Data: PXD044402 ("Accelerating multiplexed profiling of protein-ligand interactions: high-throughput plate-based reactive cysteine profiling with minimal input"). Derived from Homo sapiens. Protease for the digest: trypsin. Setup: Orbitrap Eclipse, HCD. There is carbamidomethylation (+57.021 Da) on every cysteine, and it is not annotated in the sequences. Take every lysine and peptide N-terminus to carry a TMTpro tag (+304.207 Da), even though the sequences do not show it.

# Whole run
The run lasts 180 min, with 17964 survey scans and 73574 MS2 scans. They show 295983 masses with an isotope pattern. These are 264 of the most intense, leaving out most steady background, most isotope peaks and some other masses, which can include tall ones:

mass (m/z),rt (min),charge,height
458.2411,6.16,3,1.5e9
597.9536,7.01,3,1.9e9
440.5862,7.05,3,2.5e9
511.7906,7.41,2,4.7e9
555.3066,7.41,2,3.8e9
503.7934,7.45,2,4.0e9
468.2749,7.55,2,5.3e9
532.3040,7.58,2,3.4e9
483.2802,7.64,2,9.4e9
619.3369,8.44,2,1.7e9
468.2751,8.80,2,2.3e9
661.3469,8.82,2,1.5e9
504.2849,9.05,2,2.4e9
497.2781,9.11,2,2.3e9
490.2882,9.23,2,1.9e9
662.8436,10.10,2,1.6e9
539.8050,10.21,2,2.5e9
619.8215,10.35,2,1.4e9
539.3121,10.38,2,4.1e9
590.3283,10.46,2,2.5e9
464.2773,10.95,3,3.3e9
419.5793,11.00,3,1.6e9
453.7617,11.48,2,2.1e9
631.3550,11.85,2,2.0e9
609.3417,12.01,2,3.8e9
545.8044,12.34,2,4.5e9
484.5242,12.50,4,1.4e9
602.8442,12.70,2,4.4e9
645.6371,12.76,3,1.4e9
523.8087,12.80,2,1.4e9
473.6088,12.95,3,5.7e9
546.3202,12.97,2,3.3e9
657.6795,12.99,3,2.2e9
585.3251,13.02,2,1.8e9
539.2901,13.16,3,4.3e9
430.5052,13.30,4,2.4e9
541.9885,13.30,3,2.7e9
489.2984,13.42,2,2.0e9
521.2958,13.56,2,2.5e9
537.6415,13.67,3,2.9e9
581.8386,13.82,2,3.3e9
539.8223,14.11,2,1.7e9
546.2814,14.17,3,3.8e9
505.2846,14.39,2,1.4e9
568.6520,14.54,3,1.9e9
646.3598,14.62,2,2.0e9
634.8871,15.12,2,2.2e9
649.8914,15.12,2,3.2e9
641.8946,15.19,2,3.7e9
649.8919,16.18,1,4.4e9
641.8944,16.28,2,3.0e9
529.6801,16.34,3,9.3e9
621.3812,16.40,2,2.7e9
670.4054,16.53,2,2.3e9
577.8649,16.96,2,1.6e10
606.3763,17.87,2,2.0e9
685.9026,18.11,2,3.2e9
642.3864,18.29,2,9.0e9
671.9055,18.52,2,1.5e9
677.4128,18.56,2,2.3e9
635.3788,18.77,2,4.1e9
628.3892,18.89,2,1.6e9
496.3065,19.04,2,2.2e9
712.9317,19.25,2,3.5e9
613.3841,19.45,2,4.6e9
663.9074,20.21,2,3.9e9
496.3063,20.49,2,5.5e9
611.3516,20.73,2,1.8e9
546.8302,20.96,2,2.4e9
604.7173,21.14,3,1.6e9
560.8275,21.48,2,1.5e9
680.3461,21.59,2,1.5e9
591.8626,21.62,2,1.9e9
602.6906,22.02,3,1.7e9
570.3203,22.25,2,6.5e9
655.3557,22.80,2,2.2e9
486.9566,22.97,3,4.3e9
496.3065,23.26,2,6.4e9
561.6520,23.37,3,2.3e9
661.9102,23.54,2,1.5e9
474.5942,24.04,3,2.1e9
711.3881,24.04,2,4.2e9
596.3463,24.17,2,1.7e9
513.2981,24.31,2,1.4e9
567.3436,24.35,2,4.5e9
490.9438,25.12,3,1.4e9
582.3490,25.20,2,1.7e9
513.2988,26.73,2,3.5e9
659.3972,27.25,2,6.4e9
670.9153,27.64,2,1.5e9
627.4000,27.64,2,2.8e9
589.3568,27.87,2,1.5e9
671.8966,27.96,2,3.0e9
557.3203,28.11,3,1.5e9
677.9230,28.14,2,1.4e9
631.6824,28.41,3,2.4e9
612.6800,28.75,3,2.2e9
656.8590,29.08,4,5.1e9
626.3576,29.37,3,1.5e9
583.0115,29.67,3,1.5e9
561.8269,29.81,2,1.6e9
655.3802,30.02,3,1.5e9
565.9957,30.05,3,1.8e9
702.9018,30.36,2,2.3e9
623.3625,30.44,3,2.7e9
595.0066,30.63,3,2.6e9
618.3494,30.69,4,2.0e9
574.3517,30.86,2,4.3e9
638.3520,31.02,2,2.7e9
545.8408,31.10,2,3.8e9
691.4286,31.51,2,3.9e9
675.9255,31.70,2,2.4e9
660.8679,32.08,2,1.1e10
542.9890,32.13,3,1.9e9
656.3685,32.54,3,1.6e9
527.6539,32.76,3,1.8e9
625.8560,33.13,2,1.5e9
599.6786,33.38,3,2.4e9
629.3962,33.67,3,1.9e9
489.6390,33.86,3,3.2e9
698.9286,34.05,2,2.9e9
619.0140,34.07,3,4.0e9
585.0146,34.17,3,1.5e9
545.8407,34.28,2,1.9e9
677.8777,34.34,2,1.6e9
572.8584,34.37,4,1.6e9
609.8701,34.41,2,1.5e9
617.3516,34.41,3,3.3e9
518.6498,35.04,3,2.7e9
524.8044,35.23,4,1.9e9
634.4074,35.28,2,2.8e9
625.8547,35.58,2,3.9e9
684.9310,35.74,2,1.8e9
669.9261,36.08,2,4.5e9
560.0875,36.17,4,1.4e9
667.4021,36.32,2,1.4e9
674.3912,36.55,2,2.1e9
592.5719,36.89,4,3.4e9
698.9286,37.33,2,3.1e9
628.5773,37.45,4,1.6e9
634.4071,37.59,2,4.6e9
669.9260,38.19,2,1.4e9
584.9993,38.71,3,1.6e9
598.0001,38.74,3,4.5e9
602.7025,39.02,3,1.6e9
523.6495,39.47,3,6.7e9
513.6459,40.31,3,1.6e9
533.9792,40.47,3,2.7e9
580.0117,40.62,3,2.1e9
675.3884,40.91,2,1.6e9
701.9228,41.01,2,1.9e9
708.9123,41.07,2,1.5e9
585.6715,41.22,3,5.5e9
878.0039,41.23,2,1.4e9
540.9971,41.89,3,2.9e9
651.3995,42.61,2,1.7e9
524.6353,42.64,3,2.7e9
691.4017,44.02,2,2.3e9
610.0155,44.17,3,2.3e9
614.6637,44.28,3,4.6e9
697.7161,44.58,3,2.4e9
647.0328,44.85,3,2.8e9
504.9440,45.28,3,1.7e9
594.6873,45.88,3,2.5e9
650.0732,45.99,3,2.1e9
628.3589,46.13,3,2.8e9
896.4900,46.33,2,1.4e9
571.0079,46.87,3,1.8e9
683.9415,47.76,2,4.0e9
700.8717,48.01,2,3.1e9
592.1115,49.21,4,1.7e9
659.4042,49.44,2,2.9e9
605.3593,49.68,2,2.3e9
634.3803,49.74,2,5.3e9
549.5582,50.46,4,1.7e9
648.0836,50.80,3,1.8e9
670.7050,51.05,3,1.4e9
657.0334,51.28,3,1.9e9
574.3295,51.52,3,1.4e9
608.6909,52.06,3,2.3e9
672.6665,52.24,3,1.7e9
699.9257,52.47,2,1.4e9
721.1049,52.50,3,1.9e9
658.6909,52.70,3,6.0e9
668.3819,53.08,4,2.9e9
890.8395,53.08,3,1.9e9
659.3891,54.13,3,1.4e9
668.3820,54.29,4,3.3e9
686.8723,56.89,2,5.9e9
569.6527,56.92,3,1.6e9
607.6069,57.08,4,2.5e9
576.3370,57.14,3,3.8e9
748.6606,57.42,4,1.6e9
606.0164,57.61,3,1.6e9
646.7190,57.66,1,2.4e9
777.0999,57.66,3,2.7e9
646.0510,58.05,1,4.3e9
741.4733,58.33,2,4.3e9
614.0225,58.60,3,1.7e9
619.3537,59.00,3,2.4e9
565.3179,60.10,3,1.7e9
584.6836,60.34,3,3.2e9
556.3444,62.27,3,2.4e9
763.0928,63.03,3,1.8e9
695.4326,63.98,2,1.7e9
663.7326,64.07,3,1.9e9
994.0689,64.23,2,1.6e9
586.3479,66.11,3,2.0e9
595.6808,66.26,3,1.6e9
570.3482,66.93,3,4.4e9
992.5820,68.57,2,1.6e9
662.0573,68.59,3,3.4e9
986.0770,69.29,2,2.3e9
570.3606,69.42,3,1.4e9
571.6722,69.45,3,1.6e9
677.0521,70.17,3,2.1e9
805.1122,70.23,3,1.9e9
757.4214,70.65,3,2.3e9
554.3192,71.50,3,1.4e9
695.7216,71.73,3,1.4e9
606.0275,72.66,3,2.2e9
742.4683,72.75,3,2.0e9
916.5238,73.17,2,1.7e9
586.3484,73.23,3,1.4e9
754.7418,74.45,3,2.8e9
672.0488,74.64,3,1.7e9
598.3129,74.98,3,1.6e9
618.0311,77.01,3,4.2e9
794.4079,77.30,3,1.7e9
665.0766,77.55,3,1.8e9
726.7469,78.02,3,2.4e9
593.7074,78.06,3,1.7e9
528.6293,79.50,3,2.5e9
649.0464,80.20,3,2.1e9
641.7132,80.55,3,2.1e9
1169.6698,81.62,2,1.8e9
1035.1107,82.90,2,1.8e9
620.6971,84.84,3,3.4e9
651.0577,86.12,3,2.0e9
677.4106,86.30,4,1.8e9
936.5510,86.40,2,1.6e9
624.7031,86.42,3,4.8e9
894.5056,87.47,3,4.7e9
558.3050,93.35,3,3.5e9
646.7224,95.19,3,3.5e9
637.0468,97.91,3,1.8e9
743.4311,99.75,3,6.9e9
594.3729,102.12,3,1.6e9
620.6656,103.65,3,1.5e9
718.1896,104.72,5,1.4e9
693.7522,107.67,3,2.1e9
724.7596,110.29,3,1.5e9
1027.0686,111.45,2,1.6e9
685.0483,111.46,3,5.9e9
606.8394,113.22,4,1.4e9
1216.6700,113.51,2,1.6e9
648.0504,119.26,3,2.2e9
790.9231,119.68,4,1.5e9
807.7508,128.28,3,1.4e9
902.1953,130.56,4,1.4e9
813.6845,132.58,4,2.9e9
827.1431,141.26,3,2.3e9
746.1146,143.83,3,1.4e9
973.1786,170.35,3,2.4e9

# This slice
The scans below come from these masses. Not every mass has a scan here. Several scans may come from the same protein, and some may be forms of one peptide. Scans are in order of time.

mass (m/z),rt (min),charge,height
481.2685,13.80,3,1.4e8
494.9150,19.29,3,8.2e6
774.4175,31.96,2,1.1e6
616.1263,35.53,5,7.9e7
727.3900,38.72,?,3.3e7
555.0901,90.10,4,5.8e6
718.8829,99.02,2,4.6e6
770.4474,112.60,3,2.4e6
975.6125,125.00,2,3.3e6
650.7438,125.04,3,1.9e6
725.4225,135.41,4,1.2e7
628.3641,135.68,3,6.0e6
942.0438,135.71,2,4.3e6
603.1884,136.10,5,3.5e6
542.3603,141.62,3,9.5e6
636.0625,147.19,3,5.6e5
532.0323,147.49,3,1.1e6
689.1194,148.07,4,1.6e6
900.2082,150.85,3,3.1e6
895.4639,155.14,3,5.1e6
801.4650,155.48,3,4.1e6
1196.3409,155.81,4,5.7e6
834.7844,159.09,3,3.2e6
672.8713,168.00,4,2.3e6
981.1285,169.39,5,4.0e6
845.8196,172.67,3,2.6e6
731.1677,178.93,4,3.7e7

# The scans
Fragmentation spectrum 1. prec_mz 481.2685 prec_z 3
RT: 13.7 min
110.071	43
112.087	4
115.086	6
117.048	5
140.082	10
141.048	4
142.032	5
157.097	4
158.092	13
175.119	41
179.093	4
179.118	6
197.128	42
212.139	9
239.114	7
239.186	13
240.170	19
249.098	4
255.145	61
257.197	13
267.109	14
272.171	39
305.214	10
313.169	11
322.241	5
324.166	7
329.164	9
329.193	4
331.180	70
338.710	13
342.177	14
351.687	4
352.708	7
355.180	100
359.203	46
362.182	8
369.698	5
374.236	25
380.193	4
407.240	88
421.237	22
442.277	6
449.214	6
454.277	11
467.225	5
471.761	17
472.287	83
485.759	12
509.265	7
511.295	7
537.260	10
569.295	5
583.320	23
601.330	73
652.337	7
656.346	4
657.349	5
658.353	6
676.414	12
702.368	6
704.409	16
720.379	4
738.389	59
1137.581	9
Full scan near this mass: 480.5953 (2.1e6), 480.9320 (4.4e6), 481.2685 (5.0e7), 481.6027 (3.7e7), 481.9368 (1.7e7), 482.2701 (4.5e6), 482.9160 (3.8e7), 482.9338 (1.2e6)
First choice: HYVHLERSP
Reliability: 60%
Lower-ranked matches: HYVHELRSP - 25%
Two adjacent residues could be the other way round.
Peak identities, taking the likeliest candidate: 110.07 (immonium H), 112.09 (immonium R-17), 305.21 (tag ion), 342.18 (y(3)-17), 352.71 (b(3)^2+), 359.20 (y(3)), 362.18 (int. HLE-18), 369.70 (y(6)^2+), 380.19 (int. HLE), 421.24 (b(4)^2+), 442.28 (b(1)), 583.32 (y(5)-18), 601.33 (y(5)), 676.41 (a(3)), 704.41 (b(3)), 720.38 (y(6)-18), 738.39 (y(6))

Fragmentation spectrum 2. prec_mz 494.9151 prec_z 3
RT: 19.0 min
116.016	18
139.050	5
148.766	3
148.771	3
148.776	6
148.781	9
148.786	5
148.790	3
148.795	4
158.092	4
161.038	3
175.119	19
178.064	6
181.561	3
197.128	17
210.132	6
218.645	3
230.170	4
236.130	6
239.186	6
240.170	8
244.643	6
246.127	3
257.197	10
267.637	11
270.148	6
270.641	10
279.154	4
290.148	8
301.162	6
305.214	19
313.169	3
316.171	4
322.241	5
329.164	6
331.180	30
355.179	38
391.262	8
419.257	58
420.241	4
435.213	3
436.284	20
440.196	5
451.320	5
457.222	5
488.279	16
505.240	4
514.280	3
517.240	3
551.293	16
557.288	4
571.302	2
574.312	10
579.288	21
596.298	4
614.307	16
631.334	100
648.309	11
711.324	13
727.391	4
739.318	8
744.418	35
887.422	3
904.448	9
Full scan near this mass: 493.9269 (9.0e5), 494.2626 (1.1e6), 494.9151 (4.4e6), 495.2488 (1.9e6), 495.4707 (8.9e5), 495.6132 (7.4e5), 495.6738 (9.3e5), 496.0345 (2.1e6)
First choice: NCCLLEIQE
Reliability: 70%
Peak identities: 305.21 (tag ion), 391.26 (a(1)), 419.26 (b(1)), 551.29 (a(2)), 579.29 (b(2)), 614.31 (y(5)-17), 631.33 (y(5)), 711.32 (a(3)), 727.39 (y(6)-17), 739.32 (b(3)), 744.42 (y(6)), 887.42 (y(7)-17), 904.45 (y(7))

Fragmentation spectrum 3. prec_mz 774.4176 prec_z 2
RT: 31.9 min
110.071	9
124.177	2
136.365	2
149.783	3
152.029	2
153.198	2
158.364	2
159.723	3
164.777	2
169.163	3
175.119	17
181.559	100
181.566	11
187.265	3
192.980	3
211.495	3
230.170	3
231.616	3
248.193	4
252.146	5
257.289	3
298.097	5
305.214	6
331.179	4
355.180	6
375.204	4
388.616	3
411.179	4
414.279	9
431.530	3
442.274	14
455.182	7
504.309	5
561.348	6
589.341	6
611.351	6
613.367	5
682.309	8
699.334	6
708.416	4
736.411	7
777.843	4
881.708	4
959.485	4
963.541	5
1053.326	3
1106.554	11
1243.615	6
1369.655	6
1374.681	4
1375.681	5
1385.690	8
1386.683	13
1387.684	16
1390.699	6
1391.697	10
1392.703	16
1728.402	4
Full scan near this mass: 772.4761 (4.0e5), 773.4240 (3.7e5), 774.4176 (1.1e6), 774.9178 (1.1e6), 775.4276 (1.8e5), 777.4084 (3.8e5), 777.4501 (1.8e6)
First choice: HFFINICHR
Reliability: 99%
Peak identities: 110.07 (immonium H), 175.12 (y(1)), 305.21 (tag ion), 375.20 (int. FIN), 411.18 (int. ICH), 414.28 (a(1)), 442.27 (b(1)), 455.18 (y(3)-17), 561.35 (a(2)), 589.34 (b(2)), 682.31 (y(5)-17), 699.33 (y(5)), 708.42 (a(3)), 736.41 (b(3)), 959.49 (y(7)), 963.54 (b(5)), 1106.55 (y(8))

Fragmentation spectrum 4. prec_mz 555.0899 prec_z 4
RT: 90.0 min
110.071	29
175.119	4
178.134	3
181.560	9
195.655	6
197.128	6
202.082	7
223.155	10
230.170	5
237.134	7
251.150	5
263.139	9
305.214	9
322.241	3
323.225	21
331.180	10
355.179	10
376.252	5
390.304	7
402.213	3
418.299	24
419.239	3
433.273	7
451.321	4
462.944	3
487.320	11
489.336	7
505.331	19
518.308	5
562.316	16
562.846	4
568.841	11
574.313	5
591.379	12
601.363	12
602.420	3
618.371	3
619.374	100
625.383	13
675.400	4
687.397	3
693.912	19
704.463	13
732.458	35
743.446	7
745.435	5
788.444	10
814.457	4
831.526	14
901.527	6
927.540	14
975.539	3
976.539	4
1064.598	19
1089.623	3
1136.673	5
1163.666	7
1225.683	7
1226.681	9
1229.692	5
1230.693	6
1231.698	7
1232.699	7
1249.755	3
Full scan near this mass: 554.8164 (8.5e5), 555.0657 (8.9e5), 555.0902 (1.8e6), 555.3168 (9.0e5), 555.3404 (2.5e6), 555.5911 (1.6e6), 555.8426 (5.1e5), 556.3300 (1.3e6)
First choice: no confident match

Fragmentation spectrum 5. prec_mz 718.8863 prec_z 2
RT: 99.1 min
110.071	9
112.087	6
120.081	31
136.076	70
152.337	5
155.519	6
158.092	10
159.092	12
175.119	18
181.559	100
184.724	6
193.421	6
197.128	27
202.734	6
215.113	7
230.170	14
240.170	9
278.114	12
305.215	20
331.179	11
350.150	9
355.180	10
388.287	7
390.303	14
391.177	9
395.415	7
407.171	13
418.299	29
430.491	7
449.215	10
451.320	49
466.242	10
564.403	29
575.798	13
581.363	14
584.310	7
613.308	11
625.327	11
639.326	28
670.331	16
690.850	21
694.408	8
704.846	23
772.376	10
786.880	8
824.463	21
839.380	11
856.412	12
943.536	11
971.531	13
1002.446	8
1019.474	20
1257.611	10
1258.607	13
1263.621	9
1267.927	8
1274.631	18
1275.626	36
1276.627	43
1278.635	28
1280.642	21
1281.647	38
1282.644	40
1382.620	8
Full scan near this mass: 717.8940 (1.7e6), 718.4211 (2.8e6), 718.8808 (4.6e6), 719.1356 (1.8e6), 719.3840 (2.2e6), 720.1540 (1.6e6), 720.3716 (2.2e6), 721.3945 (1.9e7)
First choice: LYWGFFSGR
Reliability: 99%
Peak identities: 112.09 (immonium R-17), 120.08 (immonium F), 136.08 (immonium Y), 158.09 (y(1)-17), 159.09 (immonium W), 175.12 (y(1)), 215.11 (y(2)-17), 305.22 (tag ion), 390.30 (a(1)), 391.18 (int. WGF), 407.17 (int. YWG), 418.30 (b(1)), 449.22 (y(4)-17), 466.24 (y(4)), 581.36 (b(2)), 613.31 (y(5)), 670.33 (y(6)), 824.46 (b(4)), 839.38 (y(7)-17), 856.41 (y(7)), 943.54 (a(5)), 971.53 (b(5)), 1002.45 (y(8)-17), 1019.47 (y(8))

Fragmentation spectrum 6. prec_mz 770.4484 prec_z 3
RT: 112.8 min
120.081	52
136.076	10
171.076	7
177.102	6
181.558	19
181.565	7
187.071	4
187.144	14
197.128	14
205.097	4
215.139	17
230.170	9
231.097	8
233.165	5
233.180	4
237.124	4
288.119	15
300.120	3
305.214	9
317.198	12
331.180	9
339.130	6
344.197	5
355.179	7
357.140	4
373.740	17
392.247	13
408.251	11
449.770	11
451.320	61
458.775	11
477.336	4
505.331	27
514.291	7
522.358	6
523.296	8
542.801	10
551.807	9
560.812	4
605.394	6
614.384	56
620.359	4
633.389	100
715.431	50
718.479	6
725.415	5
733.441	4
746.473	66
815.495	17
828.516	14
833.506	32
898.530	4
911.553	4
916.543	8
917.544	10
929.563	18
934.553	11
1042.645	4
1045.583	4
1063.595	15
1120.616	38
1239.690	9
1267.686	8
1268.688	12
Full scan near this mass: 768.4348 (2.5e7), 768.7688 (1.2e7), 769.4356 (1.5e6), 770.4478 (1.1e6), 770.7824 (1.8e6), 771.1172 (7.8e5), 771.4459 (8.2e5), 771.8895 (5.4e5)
First choice: SLQLSTEGFITLTYK
Reliability: 99%
Peak identities: 120.08 (immonium F), 136.08 (immonium Y), 177.10 (int. GF-28), 187.07 (int. EG), 187.14 (int. IT-28), 197.13 (int. IT-18), 205.10 (int. GF), 215.14 (int. IT), 231.10 (int. TE), 288.12 (int. TEG), 305.21 (tag ion), 392.25 (b(1)), 451.32 (y(1)), 477.34 (a(2)), 505.33 (b(2)), 605.39 (a(3)), 614.38 (y(2)), 633.39 (b(3)), 715.43 (y(3)), 718.48 (a(4)), 746.47 (b(4)), 815.50 (b(5)-18), 828.52 (y(4)), 833.51 (b(5)), 911.55 (y(5)-18), 916.54 (b(6)-18), 929.56 (y(5)), 934.55 (b(6)), 1042.65 (y(6)), 1045.58 (b(7)-18), 1063.60 (b(7)), 1120.62 (b(8)), 1239.69 (a(9)), 1267.69 (b(9))

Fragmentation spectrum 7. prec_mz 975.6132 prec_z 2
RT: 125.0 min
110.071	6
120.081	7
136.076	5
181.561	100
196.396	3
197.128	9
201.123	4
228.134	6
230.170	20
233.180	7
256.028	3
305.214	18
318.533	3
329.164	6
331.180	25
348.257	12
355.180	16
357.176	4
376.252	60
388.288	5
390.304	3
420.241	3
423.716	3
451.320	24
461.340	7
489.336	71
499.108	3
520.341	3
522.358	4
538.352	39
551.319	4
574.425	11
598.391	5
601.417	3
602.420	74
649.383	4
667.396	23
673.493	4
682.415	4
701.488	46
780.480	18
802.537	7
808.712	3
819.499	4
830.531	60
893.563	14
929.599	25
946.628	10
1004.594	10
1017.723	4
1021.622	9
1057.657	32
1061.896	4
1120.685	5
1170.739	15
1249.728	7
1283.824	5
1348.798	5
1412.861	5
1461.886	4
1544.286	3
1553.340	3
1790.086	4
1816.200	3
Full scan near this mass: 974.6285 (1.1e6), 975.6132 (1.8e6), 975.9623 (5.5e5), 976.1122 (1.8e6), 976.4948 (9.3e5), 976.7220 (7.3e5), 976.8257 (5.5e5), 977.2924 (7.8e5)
First choice: ALLVEVQLLESK
Reliability: 99%
Peak identities: 228.13 (int. VQ), 305.21 (tag ion), 348.26 (a(1)), 357.18 (int. EVQ), 376.25 (b(1)), 451.32 (y(1)), 461.34 (a(2)), 489.34 (b(2)), 520.34 (y(2)-18), 538.35 (y(2)), 574.43 (a(3)), 602.42 (b(3)), 649.38 (y(3)-18), 667.40 (y(3)), 673.49 (a(4)), 701.49 (b(4)), 780.48 (y(4)), 802.54 (a(5)), 830.53 (b(5)), 893.56 (y(5)), 929.60 (b(6)), 1004.59 (y(6)-17), 1021.62 (y(6)), 1057.66 (b(7)), 1120.69 (y(7)), 1170.74 (b(8)), 1249.73 (y(8)), 1283.82 (b(9)), 1348.80 (y(9)), 1412.86 (b(10)), 1461.89 (y(10))

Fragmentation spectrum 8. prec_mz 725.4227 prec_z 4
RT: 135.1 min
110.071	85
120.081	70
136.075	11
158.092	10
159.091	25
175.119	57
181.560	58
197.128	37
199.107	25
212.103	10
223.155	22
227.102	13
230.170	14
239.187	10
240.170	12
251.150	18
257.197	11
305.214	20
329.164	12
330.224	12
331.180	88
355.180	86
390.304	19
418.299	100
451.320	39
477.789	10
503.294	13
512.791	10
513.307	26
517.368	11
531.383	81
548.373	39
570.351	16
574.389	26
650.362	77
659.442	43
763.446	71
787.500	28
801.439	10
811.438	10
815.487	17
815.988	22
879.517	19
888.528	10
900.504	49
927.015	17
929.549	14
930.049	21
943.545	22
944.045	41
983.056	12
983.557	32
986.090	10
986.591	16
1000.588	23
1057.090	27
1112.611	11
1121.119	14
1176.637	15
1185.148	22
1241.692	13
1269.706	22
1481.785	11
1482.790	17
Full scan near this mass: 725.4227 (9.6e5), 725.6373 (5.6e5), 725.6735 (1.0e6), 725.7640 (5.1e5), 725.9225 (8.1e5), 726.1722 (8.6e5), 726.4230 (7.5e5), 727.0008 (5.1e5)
First choice: LIQQFLTLRPDQQLHIFNTLR
Reliability: 99%
Peak identities: 110.07 (immonium H), 120.08 (immonium F), 158.09 (y(1)-17), 175.12 (y(1)), 223.16 (int. LH-28), 251.15 (int. LH), 305.21 (tag ion), 390.30 (a(1)), 418.30 (b(1)), 503.29 (y(4)), 531.38 (b(2)), 650.36 (y(5)), 659.44 (b(3)), 763.45 (y(6)), 787.50 (b(4)), 815.49 (b(11)^2+), 815.99 (b(11)^2+ 13C), 879.52 (b(12)^2+), 900.50 (y(7)), 943.55 (b(13)^2+), 944.05 (b(13)^2+ 13C), 983.06 (y(16)^2+), 1269.71 (y(10)), 1481.79 (y(12)), 1482.79 (y(12) 13C)

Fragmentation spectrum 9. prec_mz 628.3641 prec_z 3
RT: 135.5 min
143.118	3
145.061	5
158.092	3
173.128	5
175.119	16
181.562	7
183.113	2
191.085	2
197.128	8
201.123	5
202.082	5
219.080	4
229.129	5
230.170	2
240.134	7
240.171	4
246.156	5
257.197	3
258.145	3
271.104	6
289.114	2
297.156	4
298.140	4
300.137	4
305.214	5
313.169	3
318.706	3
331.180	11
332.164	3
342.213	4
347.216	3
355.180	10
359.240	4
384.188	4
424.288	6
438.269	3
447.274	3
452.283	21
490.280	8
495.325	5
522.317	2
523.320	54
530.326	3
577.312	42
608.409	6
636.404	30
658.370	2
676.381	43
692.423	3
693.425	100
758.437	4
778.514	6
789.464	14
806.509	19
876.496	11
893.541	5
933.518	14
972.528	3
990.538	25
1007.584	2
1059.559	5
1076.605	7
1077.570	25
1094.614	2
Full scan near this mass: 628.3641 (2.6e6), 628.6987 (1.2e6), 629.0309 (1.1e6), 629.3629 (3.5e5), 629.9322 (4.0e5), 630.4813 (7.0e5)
First choice: FALGLSGGSLVSMLAR
Reliability: 99%
Peak identities: 145.06 (int. SG), 158.09 (y(1)-17), 173.13 (int. LS-28), 175.12 (y(1)), 183.11 (int. LS-18), 191.09 (int. SM-28), 201.12 (int. LS), 202.08 (int. SGG), 219.08 (int. SM), 229.13 (y(2)-17), 240.13 (int. GLS-18), 246.16 (y(2)), 258.15 (int. GLS), 289.11 (int. SGGS), 305.21 (tag ion), 332.16 (int. SML), 342.21 (y(3)-17), 359.24 (y(3)), 424.29 (a(1)), 452.28 (b(1)), 490.28 (y(4)), 495.33 (a(2)), 523.32 (b(2)), 577.31 (y(5)), 608.41 (a(3)), 636.40 (b(3)), 658.37 (y(6)-18), 676.38 (y(6)), 693.43 (b(4)), 778.51 (a(5)), 789.46 (y(7)), 806.51 (b(5)), 876.50 (y(8)), 893.54 (b(6)), 933.52 (y(9)), 972.53 (y(10)-18), 990.54 (y(10)), 1007.58 (b(8)), 1059.56 (y(11)-18), 1076.61 (b(9)-18), 1077.57 (y(11)), 1094.61 (b(9))

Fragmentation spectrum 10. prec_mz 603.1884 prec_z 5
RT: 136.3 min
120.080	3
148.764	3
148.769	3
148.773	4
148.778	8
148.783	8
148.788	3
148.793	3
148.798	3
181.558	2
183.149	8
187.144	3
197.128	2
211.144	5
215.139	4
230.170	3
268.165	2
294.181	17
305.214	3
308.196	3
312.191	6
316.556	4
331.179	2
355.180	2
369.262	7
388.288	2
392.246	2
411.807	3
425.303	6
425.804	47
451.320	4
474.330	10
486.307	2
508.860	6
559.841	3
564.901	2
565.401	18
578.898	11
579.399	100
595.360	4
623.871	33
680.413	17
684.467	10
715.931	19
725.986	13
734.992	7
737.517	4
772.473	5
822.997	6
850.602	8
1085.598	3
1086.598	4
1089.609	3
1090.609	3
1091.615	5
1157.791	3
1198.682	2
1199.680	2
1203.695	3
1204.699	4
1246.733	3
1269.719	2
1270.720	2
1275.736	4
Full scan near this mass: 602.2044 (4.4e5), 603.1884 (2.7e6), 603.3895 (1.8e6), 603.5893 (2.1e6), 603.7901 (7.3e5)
First choice: KLPPLPLTLALGAFLNHRK
Reliability: 99%
Peak identities: 120.08 (immonium F), 183.15 (int. LP-28), 187.14 (int. LT-28), 197.13 (int. LT-18), 211.14 (int. LP), 215.14 (int. LT), 294.18 (int. PLT-18), 305.21 (tag ion), 308.20 (int. LPP), 312.19 (int. PLT), 369.26 (b(1)^2+), 425.80 (b(2)^2+), 451.32 (y(1)), 474.33 (b(3)^2+), 486.31 (y(5)^2+), 559.84 (y(6)^2+), 579.40 (b(5)^2+), 595.36 (y(7)^2+), 623.87 (y(8)^2+), 680.41 (y(9)^2+), 684.47 (b(7)^2+), 715.93 (y(10)^2+), 725.99 (b(8)-18^2+), 734.99 (b(8)^2+), 737.52 (b(1)), 772.47 (y(11)^2+), 823.00 (y(12)^2+), 850.60 (b(2)), 1157.79 (b(5)), 1246.73 (y(8))

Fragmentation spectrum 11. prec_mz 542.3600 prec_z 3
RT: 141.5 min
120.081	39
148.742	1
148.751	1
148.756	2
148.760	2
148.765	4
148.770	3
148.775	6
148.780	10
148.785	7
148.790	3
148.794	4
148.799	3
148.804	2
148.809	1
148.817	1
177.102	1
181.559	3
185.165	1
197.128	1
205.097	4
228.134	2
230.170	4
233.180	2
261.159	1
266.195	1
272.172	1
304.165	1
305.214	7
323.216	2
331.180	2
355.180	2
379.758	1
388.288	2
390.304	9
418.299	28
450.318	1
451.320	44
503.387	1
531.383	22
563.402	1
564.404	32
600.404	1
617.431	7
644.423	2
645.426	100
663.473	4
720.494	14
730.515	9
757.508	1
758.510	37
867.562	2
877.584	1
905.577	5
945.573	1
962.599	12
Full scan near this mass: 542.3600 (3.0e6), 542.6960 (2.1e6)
First choice: ILNIFGVIK
Reliability: 99%
Peak identities: 120.08 (immonium F), 177.10 (int. FG-28), 205.10 (int. FG), 228.13 (int. LN), 261.16 (int. IF), 304.17 (int. FGV), 305.21 (tag ion), 390.30 (a(1)), 418.30 (b(1)), 451.32 (y(1)), 503.39 (a(2)), 531.38 (b(2)), 564.40 (y(2)), 617.43 (a(3)), 645.43 (b(3)), 663.47 (y(3)), 720.49 (y(4)), 730.52 (a(4)), 758.51 (b(4)), 867.56 (y(5)), 877.58 (a(5)), 905.58 (b(5)), 945.57 (b(6)-17), 962.60 (b(6))

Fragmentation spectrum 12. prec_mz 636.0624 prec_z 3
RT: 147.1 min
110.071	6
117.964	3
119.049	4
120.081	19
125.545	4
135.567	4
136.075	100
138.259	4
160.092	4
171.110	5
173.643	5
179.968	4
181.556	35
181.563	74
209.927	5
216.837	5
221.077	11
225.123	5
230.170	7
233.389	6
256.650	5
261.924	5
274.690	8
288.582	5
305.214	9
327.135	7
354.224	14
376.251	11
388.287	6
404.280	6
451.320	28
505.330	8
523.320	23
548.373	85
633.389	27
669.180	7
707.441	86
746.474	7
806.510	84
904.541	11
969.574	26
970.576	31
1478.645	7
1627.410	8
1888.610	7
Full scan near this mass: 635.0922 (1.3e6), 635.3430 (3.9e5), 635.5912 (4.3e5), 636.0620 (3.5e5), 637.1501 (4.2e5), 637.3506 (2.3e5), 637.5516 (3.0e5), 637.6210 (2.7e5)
First choice: AFIAVYYLLPK
Reliability: 99%
Peak identities: 120.08 (immonium F), 136.08 (immonium Y), 274.69 (y(2)^2+), 305.21 (tag ion), 327.14 (int. YY), 376.25 (b(1)), 451.32 (y(1)), 523.32 (b(2)), 548.37 (y(2)), 707.44 (b(4)), 806.51 (b(5)), 969.57 (b(6)), 970.58 (b(6) 13C)

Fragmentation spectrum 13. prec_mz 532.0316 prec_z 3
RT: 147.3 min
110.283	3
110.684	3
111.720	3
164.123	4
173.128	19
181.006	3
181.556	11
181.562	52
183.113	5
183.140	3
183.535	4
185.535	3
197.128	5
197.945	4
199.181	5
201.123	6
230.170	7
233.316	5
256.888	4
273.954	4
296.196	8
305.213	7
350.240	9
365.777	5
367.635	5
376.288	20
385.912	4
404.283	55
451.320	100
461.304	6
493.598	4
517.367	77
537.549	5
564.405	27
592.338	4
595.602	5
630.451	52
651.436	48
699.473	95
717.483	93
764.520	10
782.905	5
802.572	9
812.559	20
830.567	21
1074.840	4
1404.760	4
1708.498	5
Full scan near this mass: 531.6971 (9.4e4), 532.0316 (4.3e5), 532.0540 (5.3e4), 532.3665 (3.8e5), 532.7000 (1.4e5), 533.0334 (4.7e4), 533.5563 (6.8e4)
First choice: VLLSLLSIK
Reliability: 99%
Peak identities: 173.13 (int. LS-28), 183.11 (int. LS-18), 201.12 (int. LS), 305.21 (tag ion), 376.29 (a(1)), 404.28 (b(1)), 451.32 (y(1)), 517.37 (b(2)), 564.41 (y(2)), 630.45 (b(3)), 651.44 (y(3)), 699.47 (b(4)-18), 717.48 (b(4)), 764.52 (y(4)), 802.57 (a(5)), 812.56 (b(5)-18), 830.57 (b(5))

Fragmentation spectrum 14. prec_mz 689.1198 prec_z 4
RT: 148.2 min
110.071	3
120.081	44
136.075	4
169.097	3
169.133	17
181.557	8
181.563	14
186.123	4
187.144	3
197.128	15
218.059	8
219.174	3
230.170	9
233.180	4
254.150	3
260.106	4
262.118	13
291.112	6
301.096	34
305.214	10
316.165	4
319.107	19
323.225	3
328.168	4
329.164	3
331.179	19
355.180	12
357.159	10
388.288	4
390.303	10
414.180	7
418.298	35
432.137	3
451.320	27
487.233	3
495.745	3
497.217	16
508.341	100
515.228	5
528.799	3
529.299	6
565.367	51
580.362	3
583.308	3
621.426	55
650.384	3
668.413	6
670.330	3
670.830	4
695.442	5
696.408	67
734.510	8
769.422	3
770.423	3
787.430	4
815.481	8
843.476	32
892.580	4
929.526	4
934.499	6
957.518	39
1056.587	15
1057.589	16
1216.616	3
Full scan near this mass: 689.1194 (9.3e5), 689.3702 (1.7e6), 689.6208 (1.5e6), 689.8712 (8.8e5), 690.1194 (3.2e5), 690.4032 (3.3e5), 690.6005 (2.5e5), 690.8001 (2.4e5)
First choice: IFMFNVCGTMPVCGTILGK
Reliability: 99%
Peak identities: 120.08 (immonium F), 169.13 (int. PV-28), 197.13 (int. PV), 218.06 (int. CG), 260.11 (int. VC), 262.12 (int. FN), 301.10 (int. CGT-18), 305.21 (tag ion), 319.11 (int. CGT), 328.17 (int. MPV), 357.16 (int. PVC), 390.30 (a(1)), 414.18 (int. PVCG), 418.30 (b(1)), 451.32 (y(1)), 508.34 (y(2)), 515.23 (int. PVCGT), 565.37 (b(2)), 621.43 (y(3)), 668.41 (a(3)), 696.41 (b(3)), 734.51 (y(4)), 769.42 (y(12)^2+), 815.48 (a(4)), 843.48 (b(4)), 892.58 (y(6)), 929.53 (a(5)), 957.52 (b(5)), 1056.59 (b(6)), 1057.59 (b(6) 13C), 1216.62 (b(7))

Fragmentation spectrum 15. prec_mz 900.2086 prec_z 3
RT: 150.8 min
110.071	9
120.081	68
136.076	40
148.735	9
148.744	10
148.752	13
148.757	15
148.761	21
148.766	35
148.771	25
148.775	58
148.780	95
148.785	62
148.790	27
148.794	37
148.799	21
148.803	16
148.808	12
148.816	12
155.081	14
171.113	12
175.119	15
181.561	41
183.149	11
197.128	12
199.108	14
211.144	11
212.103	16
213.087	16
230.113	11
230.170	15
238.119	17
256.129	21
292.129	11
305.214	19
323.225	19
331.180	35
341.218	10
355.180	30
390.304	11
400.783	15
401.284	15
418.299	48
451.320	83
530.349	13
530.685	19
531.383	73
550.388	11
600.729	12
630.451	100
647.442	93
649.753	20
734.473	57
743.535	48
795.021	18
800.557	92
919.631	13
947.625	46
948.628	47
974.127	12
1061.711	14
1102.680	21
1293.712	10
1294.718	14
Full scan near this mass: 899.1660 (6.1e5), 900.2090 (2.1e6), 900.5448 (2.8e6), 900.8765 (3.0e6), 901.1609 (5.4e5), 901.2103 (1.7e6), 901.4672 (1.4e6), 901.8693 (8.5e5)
First choice: LIVIGFISGYQTPTGLSPVK
Reliability: 99%
Peak identities: 120.08 (immonium F), 136.08 (immonium Y), 171.11 (int. IG), 197.13 (int. PV), 199.11 (int. TP), 212.10 (int. QT-18), 230.11 (int. QT), 238.12 (int. PTG-18), 256.13 (int. PTG), 292.13 (int. YQ), 305.21 (tag ion), 390.30 (a(1)), 418.30 (b(1)), 451.32 (y(1)), 531.38 (b(2)), 550.39 (y(2)), 630.45 (b(3)), 647.44 (y(3)), 734.47 (y(4)), 743.54 (b(4)), 800.56 (b(5)), 919.63 (a(6)), 947.63 (b(6)), 948.63 (b(6) 13C), 1102.68 (y(8))

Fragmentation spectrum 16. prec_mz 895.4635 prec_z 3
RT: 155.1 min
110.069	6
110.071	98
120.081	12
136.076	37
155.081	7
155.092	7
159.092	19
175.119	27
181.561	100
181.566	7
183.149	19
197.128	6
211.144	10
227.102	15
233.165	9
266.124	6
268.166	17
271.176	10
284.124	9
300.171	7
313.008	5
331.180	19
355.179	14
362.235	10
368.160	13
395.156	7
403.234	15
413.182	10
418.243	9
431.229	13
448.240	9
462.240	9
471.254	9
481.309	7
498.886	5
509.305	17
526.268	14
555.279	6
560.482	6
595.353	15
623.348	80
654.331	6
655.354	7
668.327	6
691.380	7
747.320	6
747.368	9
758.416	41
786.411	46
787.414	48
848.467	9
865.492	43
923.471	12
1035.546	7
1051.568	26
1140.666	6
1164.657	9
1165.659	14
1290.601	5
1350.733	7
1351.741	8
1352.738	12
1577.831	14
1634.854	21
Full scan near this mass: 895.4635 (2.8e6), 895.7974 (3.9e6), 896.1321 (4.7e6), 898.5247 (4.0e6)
First choice: GFNYHQGPEWLWPIGYFLR
Reliability: 99%
Peak identities: 110.07 (immonium H), 120.08 (immonium F), 136.08 (immonium Y), 155.08 (int. GP), 159.09 (immonium W), 175.12 (y(1)), 183.15 (int. PI-28), 211.14 (int. PI), 227.10 (int. PE), 266.12 (int. HQ), 268.17 (int. PIG), 271.18 (y(2)-17), 284.12 (int. GPE), 300.17 (int. WL), 362.24 (b(1)), 368.16 (int. GYF), 413.18 (int. PEW), 418.24 (y(3)-17), 431.23 (int. PIGY), 462.24 (b(5)^2+), 481.31 (a(2)), 509.31 (b(2)), 526.27 (b(6)^2+), 595.35 (a(3)), 623.35 (b(3)), 655.35 (y(5)), 691.38 (int. PIGYFL), 758.42 (a(4)), 786.41 (b(4)), 848.47 (y(7)-17), 865.49 (y(7)), 923.47 (b(5)), 1051.57 (y(8)), 1164.66 (y(9)), 1350.73 (y(10)), 1351.74 (y(10) 13C), 1352.74 (y(10) 13C2)

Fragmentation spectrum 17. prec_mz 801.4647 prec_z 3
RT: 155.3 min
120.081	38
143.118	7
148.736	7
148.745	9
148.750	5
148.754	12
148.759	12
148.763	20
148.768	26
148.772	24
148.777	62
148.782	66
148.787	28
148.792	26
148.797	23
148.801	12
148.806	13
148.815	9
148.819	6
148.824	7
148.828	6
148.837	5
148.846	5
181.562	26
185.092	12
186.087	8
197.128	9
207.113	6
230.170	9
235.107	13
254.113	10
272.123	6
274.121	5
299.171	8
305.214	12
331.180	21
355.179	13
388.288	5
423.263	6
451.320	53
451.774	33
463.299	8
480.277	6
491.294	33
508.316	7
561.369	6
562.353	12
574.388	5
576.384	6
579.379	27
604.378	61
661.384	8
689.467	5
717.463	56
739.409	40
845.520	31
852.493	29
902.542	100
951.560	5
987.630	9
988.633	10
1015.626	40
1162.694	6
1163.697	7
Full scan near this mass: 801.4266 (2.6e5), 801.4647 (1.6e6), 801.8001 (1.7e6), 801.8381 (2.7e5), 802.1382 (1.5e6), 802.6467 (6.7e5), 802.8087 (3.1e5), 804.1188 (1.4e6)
First choice: WLLQGIFSTTVLCQK
Reliability: 99%
Peak identities: 120.08 (immonium F), 186.09 (int. QG), 207.11 (int. FS-28), 235.11 (int. FS), 274.12 (int. LC), 299.17 (int. LQG), 305.21 (tag ion), 451.32 (y(1)), 463.30 (a(1)), 491.29 (b(1)), 561.37 (y(2)-18), 562.35 (y(2)-17), 576.38 (a(2)), 579.38 (y(2)), 604.38 (b(2)), 689.47 (a(3)), 717.46 (b(3)), 739.41 (y(3)), 845.52 (b(4)), 852.49 (y(4)), 902.54 (b(5)), 951.56 (y(5)), 987.63 (a(6)), 988.63 (a(6) 13C), 1015.63 (b(6)), 1162.69 (b(7)), 1163.70 (b(7) 13C)

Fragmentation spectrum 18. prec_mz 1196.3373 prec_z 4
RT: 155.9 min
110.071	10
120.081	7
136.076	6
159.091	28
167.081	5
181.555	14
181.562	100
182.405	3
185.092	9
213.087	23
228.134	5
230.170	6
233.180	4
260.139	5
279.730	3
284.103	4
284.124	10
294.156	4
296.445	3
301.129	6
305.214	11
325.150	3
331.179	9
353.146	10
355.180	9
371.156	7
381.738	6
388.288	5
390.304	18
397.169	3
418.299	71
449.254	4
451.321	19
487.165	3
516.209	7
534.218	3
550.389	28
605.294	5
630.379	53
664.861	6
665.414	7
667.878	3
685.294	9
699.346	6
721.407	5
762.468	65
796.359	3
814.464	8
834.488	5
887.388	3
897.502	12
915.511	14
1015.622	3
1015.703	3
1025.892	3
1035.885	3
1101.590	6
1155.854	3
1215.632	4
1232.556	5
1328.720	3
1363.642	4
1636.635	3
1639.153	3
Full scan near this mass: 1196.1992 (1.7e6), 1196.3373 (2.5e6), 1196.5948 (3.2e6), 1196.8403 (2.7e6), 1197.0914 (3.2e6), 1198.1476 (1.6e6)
First choice: IPDPSTWNLNPDASYVYYCAN(+0.98)ETVHGVEFDFIPDVK
Reliability: 45%
Lower-ranked matches: IPDPSTWNLN(+0.98)PDASYVYYCANETVHGVEFDFIPDVK - 35%; IPDPSTWNLNPDASYVYYCANETVHGVEFDFIPDVK at M+1 - 10%
A deamidated peptide is hard to tell from a heavier isotope of the unmodified one.
Peak identities, taking the likeliest candidate: 110.07 (immonium H), 120.08 (immonium F), 136.08 (immonium Y), 159.09 (immonium W), 167.08 (int. PS-18), 185.09 (int. PS), 213.09 (int. PD), 228.13 (int. NL), 284.12 (int. PDA), 294.16 (int. VHG), 301.13 (int. WN), 305.21 (tag ion), 371.16 (int. PDAS), 381.74 (y(4)^2+), 390.30 (a(1)), 397.17 (int. PDPS), 418.30 (b(1)), 451.32 (y(1)), 487.17 (int. YYC), 534.22 (int. PDASY), 550.39 (y(2)), 630.38 (b(3)), 665.41 (y(3)), 699.35 (int. PSTWNL), 762.47 (y(4)), 814.46 (b(5)), 897.50 (b(6)-18), 915.51 (b(6)), 1101.59 (b(7)), 1215.63 (b(8)), 1328.72 (b(9))

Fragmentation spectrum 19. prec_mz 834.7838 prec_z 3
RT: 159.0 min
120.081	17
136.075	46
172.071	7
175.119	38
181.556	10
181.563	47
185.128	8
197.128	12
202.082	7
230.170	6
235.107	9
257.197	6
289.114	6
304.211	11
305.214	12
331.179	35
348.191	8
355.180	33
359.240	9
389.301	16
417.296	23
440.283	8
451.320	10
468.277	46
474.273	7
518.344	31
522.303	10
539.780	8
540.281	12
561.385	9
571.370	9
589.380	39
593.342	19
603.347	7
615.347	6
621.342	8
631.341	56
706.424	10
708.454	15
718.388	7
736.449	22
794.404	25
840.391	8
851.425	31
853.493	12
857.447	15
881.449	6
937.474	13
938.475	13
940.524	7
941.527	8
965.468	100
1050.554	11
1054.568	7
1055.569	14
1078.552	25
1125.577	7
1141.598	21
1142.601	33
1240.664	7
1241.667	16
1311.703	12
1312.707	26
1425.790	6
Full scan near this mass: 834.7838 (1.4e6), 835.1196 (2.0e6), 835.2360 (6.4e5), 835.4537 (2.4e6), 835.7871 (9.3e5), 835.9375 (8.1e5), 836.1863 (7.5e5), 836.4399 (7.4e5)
First choice: YYYGNLIAVSNSFLAYAIR
Reliability: 99%
Peak identities: 120.08 (immonium F), 136.08 (immonium Y), 172.07 (int. GN), 175.12 (y(1)), 185.13 (int. IA), 202.08 (int. SN), 235.11 (int. SF), 289.11 (int. SNS), 305.21 (tag ion), 348.19 (int. SFL), 359.24 (y(3)), 440.28 (a(1)), 468.28 (b(1)), 522.30 (y(4)), 593.34 (y(5)), 603.35 (a(2)), 631.34 (b(2)), 706.42 (y(6)), 794.40 (b(3)), 851.43 (b(4)), 853.49 (y(7)), 937.47 (a(5)), 938.48 (a(5) 13C), 940.52 (y(8)), 941.53 (y(8) 13C), 965.47 (b(5)), 1050.55 (a(6)), 1054.57 (y(9)), 1078.55 (b(6)), 1141.60 (y(10)), 1240.66 (y(11)), 1311.70 (y(12))

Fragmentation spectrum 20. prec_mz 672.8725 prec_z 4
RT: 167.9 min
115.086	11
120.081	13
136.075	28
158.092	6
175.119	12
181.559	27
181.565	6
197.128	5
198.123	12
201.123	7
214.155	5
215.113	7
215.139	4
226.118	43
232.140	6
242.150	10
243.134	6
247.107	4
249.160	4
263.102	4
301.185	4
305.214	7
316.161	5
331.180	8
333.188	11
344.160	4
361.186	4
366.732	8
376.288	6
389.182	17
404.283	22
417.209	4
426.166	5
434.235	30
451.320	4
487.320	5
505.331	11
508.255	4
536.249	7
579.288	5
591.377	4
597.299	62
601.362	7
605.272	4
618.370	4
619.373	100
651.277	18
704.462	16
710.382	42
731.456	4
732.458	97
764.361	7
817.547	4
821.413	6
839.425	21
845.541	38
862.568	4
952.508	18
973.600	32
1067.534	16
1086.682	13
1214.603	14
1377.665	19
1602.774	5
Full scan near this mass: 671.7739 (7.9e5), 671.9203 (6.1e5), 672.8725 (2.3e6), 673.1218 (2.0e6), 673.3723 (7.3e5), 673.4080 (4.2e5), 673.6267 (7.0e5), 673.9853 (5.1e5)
First choice: VTNLLQLPQYFDLEIYTTGR
Reliability: 99%
Peak identities: 120.08 (immonium F), 136.08 (immonium Y), 158.09 (y(1)-17), 175.12 (y(1)), 198.12 (int. PQ-28), 214.16 (int. LQ-28), 215.11 (y(2)-17), 215.14 (int. LE-28), 226.12 (int. PQ), 232.14 (y(2)), 242.15 (int. LQ), 243.13 (int. LE), 263.10 (int. FD), 305.21 (tag ion), 316.16 (y(3)-17), 333.19 (y(3)), 376.29 (a(1)), 389.18 (int. PQY), 404.28 (b(1)), 417.21 (y(4)-17), 426.17 (int. YFD), 434.24 (y(4)), 487.32 (b(2)-18), 505.33 (b(2)), 536.25 (int. PQYF), 579.29 (y(5)-18), 591.38 (a(3)), 597.30 (y(5)), 601.36 (b(3)-18), 619.37 (b(3)), 651.28 (int. PQYFD), 704.46 (a(4)), 710.38 (y(6)), 732.46 (b(4)), 764.36 (int. PQYFDL), 817.55 (a(5)), 821.41 (y(7)-18), 839.43 (y(7)), 845.54 (b(5)), 952.51 (y(8)), 973.60 (b(6)), 1067.53 (y(9)), 1086.68 (b(7)), 1214.60 (y(10)), 1377.67 (y(11)), 1602.77 (y(13))

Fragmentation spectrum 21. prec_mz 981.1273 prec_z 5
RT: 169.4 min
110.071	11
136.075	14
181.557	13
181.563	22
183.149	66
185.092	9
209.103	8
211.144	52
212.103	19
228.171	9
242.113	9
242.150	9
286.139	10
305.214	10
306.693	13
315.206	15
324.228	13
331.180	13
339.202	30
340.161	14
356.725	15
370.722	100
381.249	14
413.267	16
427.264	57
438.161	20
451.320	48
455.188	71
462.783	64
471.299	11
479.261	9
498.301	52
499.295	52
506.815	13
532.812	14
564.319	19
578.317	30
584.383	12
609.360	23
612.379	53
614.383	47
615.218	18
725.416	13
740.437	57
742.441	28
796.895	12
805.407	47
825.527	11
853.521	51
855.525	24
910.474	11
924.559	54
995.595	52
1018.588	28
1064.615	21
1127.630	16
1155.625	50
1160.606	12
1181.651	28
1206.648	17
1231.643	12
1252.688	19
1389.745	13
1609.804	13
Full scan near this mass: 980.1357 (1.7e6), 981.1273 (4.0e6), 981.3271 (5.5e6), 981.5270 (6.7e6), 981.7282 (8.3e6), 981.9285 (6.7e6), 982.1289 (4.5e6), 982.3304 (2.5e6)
First choice: GHLQIAACPNQDPLQGTTGLIPLLGIDVWEHAYYLQYK
Reliability: 90%
Peak identities: 110.07 (immonium H), 136.08 (immonium Y), 183.15 (int. PL-28), 209.10 (int. HA), 211.14 (int. PL), 212.10 (int. PN), 242.15 (int. LQ), 286.14 (int. GID), 305.21 (tag ion), 306.69 (b(3)^2+), 324.23 (int. LIP), 339.20 (int. PLQ), 340.16 (int. PNQ), 370.72 (b(4)^2+), 381.25 (int. GLIP), 427.26 (b(5)^2+), 451.32 (y(1)), 455.19 (int. PNQD), 462.78 (b(6)^2+), 471.30 (a(2)), 498.30 (b(7)^2+), 499.30 (b(2)), 578.32 (b(8)^2+), 584.38 (a(3)), 609.36 (int. PLLGID), 612.38 (b(3)), 614.38 (y(2)), 725.42 (y(3)-17), 740.44 (b(4)), 742.44 (y(3)), 796.90 (b(12)-17^2+), 805.41 (b(12)^2+), 825.53 (a(5)), 853.52 (b(5)), 855.53 (y(4)), 910.47 (b(14)^2+), 924.56 (b(6)), 995.60 (b(7)), 1018.59 (y(5)), 1127.63 (a(8)), 1155.63 (b(8)), 1181.65 (y(6)), 1206.65 (y(17)^2+), 1252.69 (b(9)), 1389.75 (y(8)), 1609.80 (b(12))

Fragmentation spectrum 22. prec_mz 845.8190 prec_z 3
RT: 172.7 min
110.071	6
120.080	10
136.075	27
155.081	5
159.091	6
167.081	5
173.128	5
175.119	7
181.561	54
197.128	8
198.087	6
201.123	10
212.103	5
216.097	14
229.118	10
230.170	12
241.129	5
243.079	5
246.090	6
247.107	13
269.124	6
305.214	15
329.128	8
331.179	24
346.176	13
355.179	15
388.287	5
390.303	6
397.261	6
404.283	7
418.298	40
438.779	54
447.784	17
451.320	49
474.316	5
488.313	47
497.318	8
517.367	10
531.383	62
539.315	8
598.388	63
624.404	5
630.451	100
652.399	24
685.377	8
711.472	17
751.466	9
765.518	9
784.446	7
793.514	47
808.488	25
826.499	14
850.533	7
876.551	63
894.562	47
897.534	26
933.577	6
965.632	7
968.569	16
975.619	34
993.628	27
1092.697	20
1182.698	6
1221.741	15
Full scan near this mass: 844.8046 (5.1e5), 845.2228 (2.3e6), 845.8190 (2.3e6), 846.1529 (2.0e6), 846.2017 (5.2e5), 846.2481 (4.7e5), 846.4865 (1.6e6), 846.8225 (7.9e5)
First choice: LIVYTVVEMNTAADIFK
Reliability: 99%
Peak identities: 120.08 (immonium F), 136.08 (immonium Y), 173.13 (int. TV-28), 198.09 (int. NT-18), 201.12 (int. TV), 216.10 (int. NT), 229.12 (int. VE), 246.09 (int. MN), 305.21 (tag ion), 390.30 (a(1)), 418.30 (b(1)), 451.32 (y(1)), 531.38 (b(2)), 598.39 (y(2)), 630.45 (b(3)), 711.47 (y(3)), 765.52 (a(4)), 793.51 (b(4)), 808.49 (y(4)-18), 826.50 (y(4)), 876.55 (b(5)-18), 894.56 (b(5)), 897.53 (y(5)), 965.63 (a(6)), 968.57 (y(6)), 975.62 (b(6)-18), 993.63 (b(6)), 1092.70 (b(7)), 1221.74 (b(8))

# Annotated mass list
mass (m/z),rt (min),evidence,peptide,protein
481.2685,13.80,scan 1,HYVHLERSP (uncertain),"AGL, if the peptide is right"
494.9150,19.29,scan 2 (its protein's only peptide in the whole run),NCCLLEIQE (uncertain),"VAV2 (or a close relative), if the peptide is right (rests on one peptide)"
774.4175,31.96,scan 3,HFFINICHR,IGF2R
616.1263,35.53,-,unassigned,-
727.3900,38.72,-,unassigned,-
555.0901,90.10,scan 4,unassigned,-
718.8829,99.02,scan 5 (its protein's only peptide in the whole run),LYWGFFSGR,B3GALT6 (rests on one peptide)
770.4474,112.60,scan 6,SLQLSTEGFITLTYK,IGF2R
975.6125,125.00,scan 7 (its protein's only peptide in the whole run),ALLVEVQLLESK,PSMD11 (rests on one peptide)
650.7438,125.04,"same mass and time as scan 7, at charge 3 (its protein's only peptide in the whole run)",ALLVEVQLLESK,PSMD11 (rests on one peptide)
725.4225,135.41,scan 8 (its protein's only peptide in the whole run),LIQQFLTLRPDQQLHIFNTLR,CDS2 (rests on one peptide)
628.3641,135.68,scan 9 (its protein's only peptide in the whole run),FALGLSGGSLVSMLAR,PGLS (rests on one peptide)
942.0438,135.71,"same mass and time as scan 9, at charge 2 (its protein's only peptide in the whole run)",FALGLSGGSLVSMLAR,PGLS (rests on one peptide)
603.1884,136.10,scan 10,KLPPLPLTLALGAFLNHRK,TOMM40
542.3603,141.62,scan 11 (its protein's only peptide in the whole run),ILNIFGVIK,TFRC (rests on one peptide)
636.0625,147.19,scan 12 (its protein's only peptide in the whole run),AFIAVYYLLPK,CCNDBP1 (rests on one peptide)
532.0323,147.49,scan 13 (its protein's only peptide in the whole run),VLLSLLSIK,DCAF1 (rests on one peptide)
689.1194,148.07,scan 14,IFMFNVCGTMPVCGTILGK,IGF2R
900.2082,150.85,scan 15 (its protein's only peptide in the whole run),LIVIGFISGYQTPTGLSPVK,PTGR3 (rests on one peptide)
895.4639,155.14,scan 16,GFNYHQGPEWLWPIGYFLR,AGL
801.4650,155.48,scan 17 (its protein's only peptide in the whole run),WLLQGIFSTTVLCQK,SLC7A5 (rests on one peptide)
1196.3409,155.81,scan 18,IPDPSTWNLNPDASYVYYCAN(+0.98)ETVHGVEFDFIPDVK (uncertain),PSAT1
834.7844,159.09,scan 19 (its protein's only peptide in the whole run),YYYGNLIAVSNSFLAYAIR,EDC4 (rests on one peptide)
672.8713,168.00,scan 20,VTNLLQLPQYFDLEIYTTGR,STAG2
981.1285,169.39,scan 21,GHLQIAACPNQDPLQGTTGLIPLLGIDVWEHAYYLQYK,SOD2
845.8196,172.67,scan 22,LIVYTVVEMNTAADIFK,STAG2
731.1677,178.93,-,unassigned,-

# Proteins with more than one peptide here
- Scans 3, 6 and 14: 3 peptides of Cation-independent mannose-6-phosphate receptor (IGF2R, P11717). These scans cover residues 513-521, 964-982 and 1010-1024 of its 2491 residues.
- Scans 20 and 22: 2 peptides of Cohesin subunit SA-2 (STAG2, Q8N3U4). These scans cover residues 585-604 and 871-887 of its 1231 residues.